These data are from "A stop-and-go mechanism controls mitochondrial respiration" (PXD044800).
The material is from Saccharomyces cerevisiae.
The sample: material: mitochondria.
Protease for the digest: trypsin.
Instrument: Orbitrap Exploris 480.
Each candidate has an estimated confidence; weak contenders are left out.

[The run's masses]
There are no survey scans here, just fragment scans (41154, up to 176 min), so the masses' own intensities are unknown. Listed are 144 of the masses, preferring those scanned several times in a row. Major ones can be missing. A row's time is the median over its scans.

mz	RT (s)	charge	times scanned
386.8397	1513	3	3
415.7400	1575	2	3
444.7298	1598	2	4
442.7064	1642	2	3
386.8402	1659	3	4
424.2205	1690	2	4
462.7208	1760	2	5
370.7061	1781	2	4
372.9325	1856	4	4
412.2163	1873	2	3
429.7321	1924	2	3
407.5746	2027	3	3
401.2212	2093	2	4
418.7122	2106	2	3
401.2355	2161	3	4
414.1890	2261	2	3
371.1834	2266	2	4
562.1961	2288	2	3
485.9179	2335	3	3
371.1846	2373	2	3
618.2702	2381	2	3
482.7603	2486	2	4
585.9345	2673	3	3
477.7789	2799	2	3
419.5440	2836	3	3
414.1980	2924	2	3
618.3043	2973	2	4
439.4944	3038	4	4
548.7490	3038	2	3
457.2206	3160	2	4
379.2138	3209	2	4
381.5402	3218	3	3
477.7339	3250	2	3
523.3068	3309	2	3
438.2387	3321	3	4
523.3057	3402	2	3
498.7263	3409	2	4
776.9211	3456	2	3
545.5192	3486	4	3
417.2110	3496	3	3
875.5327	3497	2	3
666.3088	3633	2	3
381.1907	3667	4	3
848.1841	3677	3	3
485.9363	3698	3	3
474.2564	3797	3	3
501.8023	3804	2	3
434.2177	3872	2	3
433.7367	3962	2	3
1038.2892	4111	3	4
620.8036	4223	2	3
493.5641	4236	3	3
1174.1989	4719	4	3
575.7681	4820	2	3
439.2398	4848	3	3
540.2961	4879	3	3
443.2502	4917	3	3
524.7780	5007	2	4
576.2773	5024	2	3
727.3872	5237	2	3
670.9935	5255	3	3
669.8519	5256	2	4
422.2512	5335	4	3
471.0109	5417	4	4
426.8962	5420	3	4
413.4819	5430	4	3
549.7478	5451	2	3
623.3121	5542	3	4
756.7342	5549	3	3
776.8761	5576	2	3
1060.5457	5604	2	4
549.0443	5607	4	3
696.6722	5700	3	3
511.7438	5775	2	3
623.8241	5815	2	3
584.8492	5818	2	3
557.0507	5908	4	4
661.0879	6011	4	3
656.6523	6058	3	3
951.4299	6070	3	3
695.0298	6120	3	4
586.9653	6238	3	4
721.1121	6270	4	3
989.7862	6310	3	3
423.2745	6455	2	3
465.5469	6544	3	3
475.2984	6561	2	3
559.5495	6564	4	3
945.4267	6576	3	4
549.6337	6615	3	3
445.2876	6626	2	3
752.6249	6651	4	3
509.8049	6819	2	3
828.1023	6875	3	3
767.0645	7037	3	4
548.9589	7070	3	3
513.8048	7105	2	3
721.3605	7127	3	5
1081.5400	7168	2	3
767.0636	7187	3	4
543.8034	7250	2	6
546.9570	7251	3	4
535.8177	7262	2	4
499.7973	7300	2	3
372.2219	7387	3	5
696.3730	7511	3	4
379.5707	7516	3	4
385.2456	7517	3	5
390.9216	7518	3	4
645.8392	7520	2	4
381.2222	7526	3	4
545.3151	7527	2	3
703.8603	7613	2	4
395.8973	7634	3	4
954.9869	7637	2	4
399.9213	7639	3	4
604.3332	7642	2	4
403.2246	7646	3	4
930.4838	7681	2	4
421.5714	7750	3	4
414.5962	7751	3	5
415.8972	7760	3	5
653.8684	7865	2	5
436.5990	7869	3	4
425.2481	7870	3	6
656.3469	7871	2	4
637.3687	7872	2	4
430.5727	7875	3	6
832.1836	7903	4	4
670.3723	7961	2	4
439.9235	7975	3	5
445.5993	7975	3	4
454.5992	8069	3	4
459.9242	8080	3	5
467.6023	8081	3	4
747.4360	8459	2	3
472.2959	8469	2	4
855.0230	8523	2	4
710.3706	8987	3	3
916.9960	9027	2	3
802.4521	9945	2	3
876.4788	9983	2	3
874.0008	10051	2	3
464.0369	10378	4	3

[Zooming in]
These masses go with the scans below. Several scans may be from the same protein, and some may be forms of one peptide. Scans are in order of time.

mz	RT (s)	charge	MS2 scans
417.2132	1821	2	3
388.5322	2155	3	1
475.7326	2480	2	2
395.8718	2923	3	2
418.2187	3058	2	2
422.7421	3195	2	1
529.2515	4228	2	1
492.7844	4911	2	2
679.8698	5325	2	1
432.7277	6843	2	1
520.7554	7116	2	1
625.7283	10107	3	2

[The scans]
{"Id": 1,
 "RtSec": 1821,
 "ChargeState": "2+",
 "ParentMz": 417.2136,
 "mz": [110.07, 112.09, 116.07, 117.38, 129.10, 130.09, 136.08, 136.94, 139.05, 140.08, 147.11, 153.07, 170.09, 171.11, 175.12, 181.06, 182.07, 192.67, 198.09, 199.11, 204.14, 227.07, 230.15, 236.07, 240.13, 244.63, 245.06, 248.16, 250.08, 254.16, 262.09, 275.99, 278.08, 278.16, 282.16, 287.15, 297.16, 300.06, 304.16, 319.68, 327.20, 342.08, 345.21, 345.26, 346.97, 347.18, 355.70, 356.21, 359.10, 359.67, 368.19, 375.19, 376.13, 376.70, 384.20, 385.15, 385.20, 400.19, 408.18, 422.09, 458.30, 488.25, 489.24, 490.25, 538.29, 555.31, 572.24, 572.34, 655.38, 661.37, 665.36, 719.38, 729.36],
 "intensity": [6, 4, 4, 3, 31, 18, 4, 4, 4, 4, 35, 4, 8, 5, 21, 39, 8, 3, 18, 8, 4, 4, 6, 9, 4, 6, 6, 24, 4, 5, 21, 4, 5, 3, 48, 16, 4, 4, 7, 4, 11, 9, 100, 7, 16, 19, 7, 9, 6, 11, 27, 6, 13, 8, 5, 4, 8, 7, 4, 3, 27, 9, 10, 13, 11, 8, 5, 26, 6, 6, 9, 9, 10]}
What it could be: {"NM[Oxidation]NLPTK": "99%"}
Protein: Small ribosomal subunit protein uS14m (MRP2, P10663)
Peaks accounted for:
* 129.10 = y1-H2O
* 130.09 = y1-NH3
* 147.11 = y1
* 198.09 = b2-CH4SO
* 230.15 = y2-H2O
* 245.06 = b2-NH3
* 248.16 = y2
* 262.09 = b2
* 327.20 = y3-H2O
* 345.21 = y3
* 359.10 = b3-NH3
* 376.13 = b3
* 458.30 = y4
* 555.31 = y5-NH3
* 572.34 = y5
* 655.38 = y6-CH4SO
* 719.38 = y6

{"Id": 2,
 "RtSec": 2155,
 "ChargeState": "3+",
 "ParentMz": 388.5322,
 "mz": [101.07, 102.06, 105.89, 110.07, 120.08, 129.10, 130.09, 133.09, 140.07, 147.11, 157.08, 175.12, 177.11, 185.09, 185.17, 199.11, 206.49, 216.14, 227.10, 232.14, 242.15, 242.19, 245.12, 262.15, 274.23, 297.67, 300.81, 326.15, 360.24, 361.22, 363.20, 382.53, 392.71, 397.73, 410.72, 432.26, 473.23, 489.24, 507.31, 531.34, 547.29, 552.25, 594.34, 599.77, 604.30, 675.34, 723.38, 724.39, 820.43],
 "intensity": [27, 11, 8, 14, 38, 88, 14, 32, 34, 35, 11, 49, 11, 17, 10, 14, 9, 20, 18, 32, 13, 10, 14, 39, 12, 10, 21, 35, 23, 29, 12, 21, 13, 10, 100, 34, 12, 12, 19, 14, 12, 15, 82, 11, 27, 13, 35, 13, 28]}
What it could be: {"QTNPESFKGR": "99%"}
Protein: Mitochondrial GTP/GDP carrier protein 1 (GGC1, P38988)
Peaks accounted for:
* 101.07 = a1
* 102.06 = imm(E)
* 120.08 = imm(F)
* 175.12 = y1
* 199.11 = internal PE-CO
* 227.10 = internal PE
* 232.14 = y2
* 297.67 = y5^2
* 326.15 = b3-H2O
* 360.24 = y3
* 363.20 = internal SFK
* 382.53 = precursor-H2O^3
* 410.72 = y7^2
* 507.31 = y4
* 552.25 = b5-H2O
* 594.34 = y5
* 723.38 = y6
* 820.43 = y7

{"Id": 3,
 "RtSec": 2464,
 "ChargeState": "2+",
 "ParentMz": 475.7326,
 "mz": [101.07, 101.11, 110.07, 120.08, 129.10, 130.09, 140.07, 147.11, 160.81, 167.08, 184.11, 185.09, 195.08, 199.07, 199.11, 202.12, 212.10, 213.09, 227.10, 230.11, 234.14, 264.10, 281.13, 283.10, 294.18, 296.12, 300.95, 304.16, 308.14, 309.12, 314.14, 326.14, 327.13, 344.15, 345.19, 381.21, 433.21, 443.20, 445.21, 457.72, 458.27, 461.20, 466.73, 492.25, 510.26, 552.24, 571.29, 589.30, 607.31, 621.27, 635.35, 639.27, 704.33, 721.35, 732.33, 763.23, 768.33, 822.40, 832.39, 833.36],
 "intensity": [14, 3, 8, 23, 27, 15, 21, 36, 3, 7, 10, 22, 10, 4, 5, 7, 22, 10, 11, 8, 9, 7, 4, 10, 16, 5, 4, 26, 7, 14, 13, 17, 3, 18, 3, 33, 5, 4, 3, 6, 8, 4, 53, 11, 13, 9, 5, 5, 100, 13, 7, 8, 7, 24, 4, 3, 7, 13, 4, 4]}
Relative to scan 2, the neutral mass is about 213.12 Da lighter. Shifted by that mass: that scan's y3 to 147.11 (y1 here), y4 to 294.18 (y2 here), y5 to 381.21 (y3 here), y6 to 510.26 (y4 here), y7 to 607.31 (y5 here).
What it could be: {"QTNPESFK": "99%"}
Protein: Mitochondrial GTP/GDP carrier protein 1 (GGC1, P38988)
Peaks accounted for:
* 101.07 = a1
* 101.11 = imm(K)
* 120.08 = imm(F)
* 129.10 = y1-H2O
* 130.09 = y1-NH3
* 147.11 = y1
* 199.11 = internal PE-CO
* 202.12 = a2
* 212.10 = b2-H2O
* 213.09 = b2-NH3
* 227.10 = internal PE
* 230.11 = b2
* 294.18 = y2
* 296.12 = internal PES-H2O
* 304.16 = y5^2
* 314.14 = internal PES
* 326.14 = b3-H2O
* 327.13 = b3-NH3
* 344.15 = b3
* 381.21 = y3
* 461.20 = internal PESF
* 466.73 = precursor-H2O^2
* 492.25 = y4-H2O
* 510.26 = y4
* 552.24 = b5-H2O
* 589.30 = y5-H2O
* 607.31 = y5
* 639.27 = b6-H2O
* 704.33 = y6-NH3
* 721.35 = y6
* 822.40 = y7

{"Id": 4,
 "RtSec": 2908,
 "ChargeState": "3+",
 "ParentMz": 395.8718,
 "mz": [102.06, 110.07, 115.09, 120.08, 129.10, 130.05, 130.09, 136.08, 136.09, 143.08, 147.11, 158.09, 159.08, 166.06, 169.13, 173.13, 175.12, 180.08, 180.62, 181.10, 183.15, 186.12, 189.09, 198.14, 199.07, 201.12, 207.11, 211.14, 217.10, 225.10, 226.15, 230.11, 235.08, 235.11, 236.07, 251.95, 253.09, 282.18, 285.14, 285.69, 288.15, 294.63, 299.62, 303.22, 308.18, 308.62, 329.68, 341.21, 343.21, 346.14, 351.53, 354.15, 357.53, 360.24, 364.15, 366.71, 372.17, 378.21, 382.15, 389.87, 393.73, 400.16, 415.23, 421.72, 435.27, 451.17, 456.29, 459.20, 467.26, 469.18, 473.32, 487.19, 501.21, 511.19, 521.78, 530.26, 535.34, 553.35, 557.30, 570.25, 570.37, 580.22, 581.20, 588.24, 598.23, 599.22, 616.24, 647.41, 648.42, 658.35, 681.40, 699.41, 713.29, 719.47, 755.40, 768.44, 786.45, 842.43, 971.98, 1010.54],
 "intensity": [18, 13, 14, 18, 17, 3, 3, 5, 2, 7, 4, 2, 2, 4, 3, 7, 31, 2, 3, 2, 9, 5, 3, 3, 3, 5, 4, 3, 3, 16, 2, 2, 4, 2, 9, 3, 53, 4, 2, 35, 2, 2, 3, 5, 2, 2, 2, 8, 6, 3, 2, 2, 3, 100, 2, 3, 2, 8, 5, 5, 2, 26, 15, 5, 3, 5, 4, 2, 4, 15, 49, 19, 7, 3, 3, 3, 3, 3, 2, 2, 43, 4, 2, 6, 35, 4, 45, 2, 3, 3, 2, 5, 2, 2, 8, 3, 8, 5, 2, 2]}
What it could be: {"DHFSEPLGKR": "99%"}
Protein: Mitochondrial GTP/GDP carrier protein 1 (GGC1, P38988)
Peaks accounted for:
* 102.06 = imm(E)
* 110.07 = imm(H)
* 120.08 = imm(F)
* 158.09 = y1-NH3
* 175.12 = y1
* 180.62 = y3^2
* 183.15 = internal PL-CO
* 186.12 = internal GK
* 207.11 = internal FS-CO
* 211.14 = internal PL
* 225.10 = a2
* 235.08 = b2-H2O
* 235.11 = internal FS
* 253.09 = b2
* 285.14 = internal HF
* 285.69 = y5^2
* 299.62 = b5-H2O^2
* 303.22 = y2
* 308.62 = b5^2
* 341.21 = y6-H2O^2
* 343.21 = y3-NH3
* 346.14 = internal FSE-H2O
* 360.24 = y3
* 364.15 = internal FSE
* 372.17 = a3
* 382.15 = b3-H2O
* 389.87 = precursor-H2O^3
* 393.73 = y7^2
* 400.16 = b3
* 456.29 = y4-NH3
* 467.26 = y8^2
* 469.18 = b4-H2O
* 473.32 = y4
* 487.19 = b4
* 501.21 = internal HFSE
* 553.35 = y5-NH3
* 570.37 = y5
* 588.24 = a5
* 598.23 = b5-H2O
* 616.24 = b5
* 681.40 = y6-H2O
* 699.41 = y6
* 713.29 = b6
* 768.44 = y7-H2O
* 786.45 = y7

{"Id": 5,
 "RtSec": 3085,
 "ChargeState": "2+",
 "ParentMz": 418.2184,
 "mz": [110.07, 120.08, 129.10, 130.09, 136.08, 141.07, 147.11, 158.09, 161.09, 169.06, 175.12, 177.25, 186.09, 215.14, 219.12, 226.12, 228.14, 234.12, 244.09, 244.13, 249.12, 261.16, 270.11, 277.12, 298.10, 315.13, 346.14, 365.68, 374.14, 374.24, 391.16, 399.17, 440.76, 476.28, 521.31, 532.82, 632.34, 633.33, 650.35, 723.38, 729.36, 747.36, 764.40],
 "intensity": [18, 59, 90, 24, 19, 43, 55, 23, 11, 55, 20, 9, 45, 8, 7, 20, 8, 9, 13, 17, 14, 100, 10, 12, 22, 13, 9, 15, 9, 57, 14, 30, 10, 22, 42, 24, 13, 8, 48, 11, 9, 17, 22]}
What it could be: {"ANEFLNK": "99%"}
Protein: Mitochondrial GTP/GDP carrier protein 1 (GGC1, P38988)
Peaks accounted for:
* 120.08 = imm(F)
* 129.10 = y1-H2O
* 130.09 = y1-NH3
* 147.11 = y1
* 158.09 = a2
* 169.06 = b2-NH3
* 186.09 = b2
* 228.14 = internal LN
* 244.09 = internal NE
* 244.13 = y2-NH3
* 249.12 = internal EF-CO
* 261.16 = y2
* 277.12 = internal EF
* 298.10 = b3-NH3
* 315.13 = b3
* 374.24 = y3
* 391.16 = internal NEF
* 521.31 = y4
* 632.34 = y5-H2O
* 633.33 = y5-NH3
* 650.35 = y5
* 747.36 = y6-NH3
* 764.40 = y6

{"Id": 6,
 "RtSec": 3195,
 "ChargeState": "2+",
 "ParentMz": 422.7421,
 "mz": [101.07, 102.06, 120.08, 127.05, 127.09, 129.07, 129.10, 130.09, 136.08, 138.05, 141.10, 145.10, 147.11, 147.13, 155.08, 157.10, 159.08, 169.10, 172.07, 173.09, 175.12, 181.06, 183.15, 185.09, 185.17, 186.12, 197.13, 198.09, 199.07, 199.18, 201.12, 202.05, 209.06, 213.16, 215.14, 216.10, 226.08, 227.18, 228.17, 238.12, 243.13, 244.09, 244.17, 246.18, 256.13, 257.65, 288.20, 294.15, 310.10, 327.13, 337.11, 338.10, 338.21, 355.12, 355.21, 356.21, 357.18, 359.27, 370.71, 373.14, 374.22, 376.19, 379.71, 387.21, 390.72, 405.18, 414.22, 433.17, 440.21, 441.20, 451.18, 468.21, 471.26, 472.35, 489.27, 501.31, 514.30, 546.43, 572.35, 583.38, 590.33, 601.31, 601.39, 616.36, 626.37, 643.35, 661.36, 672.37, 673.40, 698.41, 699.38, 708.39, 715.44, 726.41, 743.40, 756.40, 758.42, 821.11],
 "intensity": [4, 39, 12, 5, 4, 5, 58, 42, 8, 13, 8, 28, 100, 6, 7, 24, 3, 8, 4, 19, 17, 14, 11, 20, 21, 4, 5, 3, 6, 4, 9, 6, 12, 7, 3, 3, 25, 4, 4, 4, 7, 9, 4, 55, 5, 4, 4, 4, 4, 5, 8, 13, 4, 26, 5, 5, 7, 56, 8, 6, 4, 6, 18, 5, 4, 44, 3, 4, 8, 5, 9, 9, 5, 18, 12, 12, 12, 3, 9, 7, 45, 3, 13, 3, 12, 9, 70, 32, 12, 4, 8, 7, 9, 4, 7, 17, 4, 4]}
What it could be: {"ENEILVK": "99%"}
Protein: Small ribosomal subunit protein uS14m (MRP2, P10663)
Peaks accounted for:
* 102.06 = a1
* 129.10 = y1-H2O
* 130.09 = y1-NH3
* 147.11 = y1
* 216.10 = a2
* 226.08 = b2-H2O
* 228.17 = y2-H2O
* 244.09 = b2
* 246.18 = y2
* 355.12 = b3-H2O
* 357.18 = internal NEI
* 359.27 = y3
* 373.14 = b3
* 468.21 = b4-H2O
* 472.35 = y4
* 583.38 = y5-H2O
* 601.39 = y5
* 698.41 = y6-NH3
* 715.44 = y6

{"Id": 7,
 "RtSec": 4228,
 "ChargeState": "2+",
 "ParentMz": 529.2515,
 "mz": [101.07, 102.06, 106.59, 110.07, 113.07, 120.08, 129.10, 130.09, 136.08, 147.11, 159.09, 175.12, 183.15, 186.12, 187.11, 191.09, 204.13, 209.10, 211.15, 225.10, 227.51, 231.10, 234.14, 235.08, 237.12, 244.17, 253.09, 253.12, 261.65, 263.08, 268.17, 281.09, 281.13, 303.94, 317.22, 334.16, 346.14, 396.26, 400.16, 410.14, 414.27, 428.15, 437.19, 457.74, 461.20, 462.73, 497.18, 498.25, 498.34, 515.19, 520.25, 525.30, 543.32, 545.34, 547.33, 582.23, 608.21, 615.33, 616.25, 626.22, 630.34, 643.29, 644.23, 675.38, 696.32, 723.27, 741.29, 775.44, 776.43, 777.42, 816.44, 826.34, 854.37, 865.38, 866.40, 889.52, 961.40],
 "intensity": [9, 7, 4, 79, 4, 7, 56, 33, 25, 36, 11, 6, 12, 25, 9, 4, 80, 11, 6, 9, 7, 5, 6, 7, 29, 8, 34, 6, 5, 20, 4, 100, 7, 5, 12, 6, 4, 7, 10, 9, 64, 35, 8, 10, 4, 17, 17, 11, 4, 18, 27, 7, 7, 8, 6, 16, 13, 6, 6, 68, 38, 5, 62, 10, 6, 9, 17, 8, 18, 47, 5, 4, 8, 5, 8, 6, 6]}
What it could be: {"[Formyl]-DHFSEPLGK": "90%"}
Protein: Mitochondrial GTP/GDP carrier protein 1 (GGC1, P38988)
Peaks accounted for:
* 102.06 = imm(E)
* 110.07 = imm(H)
* 120.08 = imm(F)
* 129.10 = y1-H2O
* 130.09 = y1-NH3
* 147.11 = y1
* 183.15 = internal PL-CO
* 186.12 = y2-H2O
* 187.11 = y2-NH3
* 204.13 = y2
* 211.15 = internal PL
* 253.09 = a2
* 263.08 = b2-H2O
* 268.17 = internal PLG
* 281.09 = b2
* 317.22 = y3
* 396.26 = y4-H2O
* 400.16 = a3
* 410.14 = b3-H2O
* 414.27 = y4
* 428.15 = b3
* 457.74 = y8^2
* 461.20 = internal FSEP
* 497.18 = b4-H2O
* 515.19 = b4
* 520.25 = precursor-H2O^2
* 525.30 = y5-H2O
* 543.32 = y5
* 626.22 = b5-H2O
* 630.34 = y6
* 644.23 = b5
* 723.27 = b6-H2O
* 741.29 = b6
* 777.42 = y7
* 854.37 = b7

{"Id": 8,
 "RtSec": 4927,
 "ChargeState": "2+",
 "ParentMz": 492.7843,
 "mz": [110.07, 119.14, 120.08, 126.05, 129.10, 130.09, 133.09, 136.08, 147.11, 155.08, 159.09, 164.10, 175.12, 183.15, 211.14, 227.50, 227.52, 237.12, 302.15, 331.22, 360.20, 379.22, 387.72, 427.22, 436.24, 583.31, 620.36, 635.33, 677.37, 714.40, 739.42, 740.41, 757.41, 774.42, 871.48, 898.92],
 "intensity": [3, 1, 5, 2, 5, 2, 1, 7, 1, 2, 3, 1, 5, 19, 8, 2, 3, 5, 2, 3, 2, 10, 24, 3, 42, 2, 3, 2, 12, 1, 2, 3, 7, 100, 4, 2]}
What it could be: {"LPPGFINAR": "99%"}
Protein: Small ribosomal subunit protein uS14m (MRP2, P10663)
Peaks accounted for:
* 120.08 = imm(F)
* 155.08 = internal PG
* 175.12 = y1
* 183.15 = a2
* 211.14 = b2
* 302.15 = internal PGF
* 360.20 = y3
* 387.72 = y7^2
* 436.24 = y8^2
* 620.36 = y5
* 677.37 = y6
* 757.41 = y7-NH3
* 774.42 = y7
* 871.48 = y8

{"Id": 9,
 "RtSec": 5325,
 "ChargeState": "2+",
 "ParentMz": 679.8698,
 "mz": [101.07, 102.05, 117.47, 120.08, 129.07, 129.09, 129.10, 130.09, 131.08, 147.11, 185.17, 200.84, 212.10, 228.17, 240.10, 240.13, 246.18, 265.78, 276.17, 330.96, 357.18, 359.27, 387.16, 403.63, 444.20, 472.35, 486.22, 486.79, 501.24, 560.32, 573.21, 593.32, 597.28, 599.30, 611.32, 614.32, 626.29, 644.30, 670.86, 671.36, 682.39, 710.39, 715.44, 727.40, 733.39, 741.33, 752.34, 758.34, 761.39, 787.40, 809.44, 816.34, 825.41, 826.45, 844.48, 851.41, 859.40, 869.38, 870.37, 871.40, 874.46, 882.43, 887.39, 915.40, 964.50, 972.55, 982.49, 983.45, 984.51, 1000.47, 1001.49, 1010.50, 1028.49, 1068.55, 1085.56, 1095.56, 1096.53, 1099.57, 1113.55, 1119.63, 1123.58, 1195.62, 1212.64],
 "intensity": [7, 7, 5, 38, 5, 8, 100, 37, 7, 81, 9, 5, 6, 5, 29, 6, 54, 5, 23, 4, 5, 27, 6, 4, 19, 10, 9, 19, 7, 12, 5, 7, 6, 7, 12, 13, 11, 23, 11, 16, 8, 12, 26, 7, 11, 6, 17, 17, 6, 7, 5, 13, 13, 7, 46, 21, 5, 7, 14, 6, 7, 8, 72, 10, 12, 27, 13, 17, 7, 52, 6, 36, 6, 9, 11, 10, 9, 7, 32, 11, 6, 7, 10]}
Relative to scan 6, this peptide measures about 514.26 Da heavier. Shared peaks include scan 6's y1, y2, y3, y4 and y6. Shifted by that mass: that scan's b2 to 758.34 (b6 here), b3 to 887.39 (b7 here).
What it could be: {"[Gln->pyro-Glu]-QQFKENEILVK": "99%"}
Protein: Small ribosomal subunit protein uS14m (MRP2, P10663)
Peaks accounted for:
* 101.07 = imm(Q)
* 102.05 = imm(E)
* 120.08 = imm(F)
* 129.10 = y1-H2O
* 130.09 = y1-NH3
* 147.11 = y1
* 212.10 = a2
* 228.17 = y2-H2O
* 240.10 = b2
* 246.18 = y2
* 276.17 = internal FK
* 357.18 = internal NEI
* 359.27 = y3
* 387.16 = b3
* 444.20 = b7^2
* 472.35 = y4
* 486.22 = internal ENEI
* 486.79 = y8^2
* 560.32 = y9^2
* 626.29 = b5-H2O
* 644.30 = b5
* 670.86 = precursor-H2O^2
* 671.36 = precursor-NH3^2
* 715.44 = y6
* 741.33 = b6-NH3
* 758.34 = b6
* 826.45 = y7-H2O
* 844.48 = y7
* 869.38 = b7-H2O
* 870.37 = b7-NH3
* 887.39 = b7
* 983.45 = b8-NH3
* 1000.47 = b8
* 1085.56 = a9
* 1095.56 = b9-H2O
* 1096.53 = b9-NH3
* 1113.55 = b9
* 1119.63 = y9
* 1195.62 = b10-NH3
* 1212.64 = b10

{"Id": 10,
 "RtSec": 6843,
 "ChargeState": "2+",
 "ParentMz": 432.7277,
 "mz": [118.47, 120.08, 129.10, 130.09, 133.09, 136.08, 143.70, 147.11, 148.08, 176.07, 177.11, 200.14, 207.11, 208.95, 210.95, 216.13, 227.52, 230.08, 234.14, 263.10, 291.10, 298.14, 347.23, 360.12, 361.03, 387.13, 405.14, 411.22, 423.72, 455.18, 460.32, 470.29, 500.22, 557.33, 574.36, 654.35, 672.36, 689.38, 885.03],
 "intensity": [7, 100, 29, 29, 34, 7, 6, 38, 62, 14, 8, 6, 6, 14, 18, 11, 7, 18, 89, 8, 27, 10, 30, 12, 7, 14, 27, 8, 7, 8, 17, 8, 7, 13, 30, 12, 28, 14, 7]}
What it could be: {"[Formyl]-FDNLLSK": "90%"}
Protein: Mitochondrial GTP/GDP carrier protein 1 (GGC1, P38988)
Peaks accounted for:
* 120.08 = imm(F)
* 129.10 = y1-H2O
* 130.09 = y1-NH3
* 147.11 = y1
* 148.08 = a1
* 176.07 = b1
* 216.13 = y2-H2O
* 230.08 = internal DN
* 234.14 = y2
* 263.10 = a2
* 291.10 = b2
* 347.23 = y3
* 387.13 = b3-H2O
* 405.14 = b3
* 460.32 = y4
* 500.22 = b4-H2O
* 557.33 = y5-NH3
* 574.36 = y5
* 672.36 = y6-NH3
* 689.38 = y6

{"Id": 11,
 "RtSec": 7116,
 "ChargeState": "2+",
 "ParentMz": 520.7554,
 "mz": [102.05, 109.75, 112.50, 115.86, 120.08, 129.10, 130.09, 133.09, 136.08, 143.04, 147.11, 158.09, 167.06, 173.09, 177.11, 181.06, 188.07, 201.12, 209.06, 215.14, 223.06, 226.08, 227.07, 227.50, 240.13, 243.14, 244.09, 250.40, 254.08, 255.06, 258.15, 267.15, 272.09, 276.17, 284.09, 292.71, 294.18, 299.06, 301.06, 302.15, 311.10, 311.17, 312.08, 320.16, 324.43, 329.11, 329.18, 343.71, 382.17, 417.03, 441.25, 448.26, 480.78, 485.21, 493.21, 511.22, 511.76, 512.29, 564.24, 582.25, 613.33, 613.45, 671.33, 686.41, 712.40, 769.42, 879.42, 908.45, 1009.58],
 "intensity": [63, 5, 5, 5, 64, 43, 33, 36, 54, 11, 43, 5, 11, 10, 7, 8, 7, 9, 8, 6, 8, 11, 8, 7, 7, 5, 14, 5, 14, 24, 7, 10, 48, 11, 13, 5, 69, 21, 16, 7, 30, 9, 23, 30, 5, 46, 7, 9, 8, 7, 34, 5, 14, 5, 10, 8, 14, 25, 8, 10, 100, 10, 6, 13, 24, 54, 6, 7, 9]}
What it could be: {"[Formyl]-NEGVTAFFK": "50%"}
Protein: Mitochondrial GTP/GDP carrier protein 1 (GGC1, P38988), if the peptide is right
Peaks accounted for:
* 102.05 = imm(E)
* 120.08 = imm(F)
* 129.10 = y1-H2O
* 130.09 = y1-NH3
* 143.04 = b1
* 147.11 = y1
* 173.09 = internal TA
* 201.12 = internal VT
* 244.09 = a2
* 254.08 = b2-H2O
* 255.06 = b2-NH3
* 272.09 = b2
* 276.17 = y2-H2O
* 294.18 = y2
* 302.15 = internal TAF-H2O
* 311.10 = b3-H2O
* 312.08 = b3-NH3
* 320.16 = internal TAF
* 329.11 = b3
* 329.18 = internal GVTA
* 441.25 = y3
* 511.22 = b5-H2O
* 512.29 = y4
* 582.25 = b6-H2O
* 613.33 = y5
* 712.40 = y6
* 769.42 = y7

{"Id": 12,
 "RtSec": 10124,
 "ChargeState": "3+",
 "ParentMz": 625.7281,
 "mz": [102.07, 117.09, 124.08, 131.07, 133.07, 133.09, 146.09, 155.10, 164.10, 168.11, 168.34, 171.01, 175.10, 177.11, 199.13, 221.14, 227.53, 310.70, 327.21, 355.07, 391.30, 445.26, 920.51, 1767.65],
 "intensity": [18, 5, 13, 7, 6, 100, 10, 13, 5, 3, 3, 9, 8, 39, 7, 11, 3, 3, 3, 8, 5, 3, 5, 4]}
What it could be: no confident match

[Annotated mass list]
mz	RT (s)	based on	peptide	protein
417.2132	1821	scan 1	NM[Oxidation]NLPTK	MRP2
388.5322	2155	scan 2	QTNPESFKGR	GGC1
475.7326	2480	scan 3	QTNPESFK	GGC1
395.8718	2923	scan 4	DHFSEPLGKR	GGC1
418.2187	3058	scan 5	ANEFLNK	GGC1
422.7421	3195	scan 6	ENEILVK	MRP2
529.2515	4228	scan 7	[Formyl]-DHFSEPLGK	GGC1
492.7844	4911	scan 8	LPPGFINAR	MRP2
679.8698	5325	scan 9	[Gln->pyro-Glu]-QQFKENEILVK	MRP2
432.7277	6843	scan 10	[Formyl]-FDNLLSK	GGC1
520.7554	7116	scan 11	[Formyl]-NEGVTAFFK (only a guess)	GGC1, if the peptide is right
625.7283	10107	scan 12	unknown	-

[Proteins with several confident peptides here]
- Scans 1, 6, 8 and 9: 4 peptides of Small ribosomal subunit protein uS14m (MRP2, P10663). These scans cover residues 12-20, 29-39 and 47-53 of its 115 residues.
- Scans 2, 3, 4, 5, 7 and 10: 6 peptides of Mitochondrial GTP/GDP carrier protein 1 (GGC1, P38988). These scans cover residues 58-67, 96-102, 147-156 and 294-300 of its 300 residues. Scan 11 may belong here too.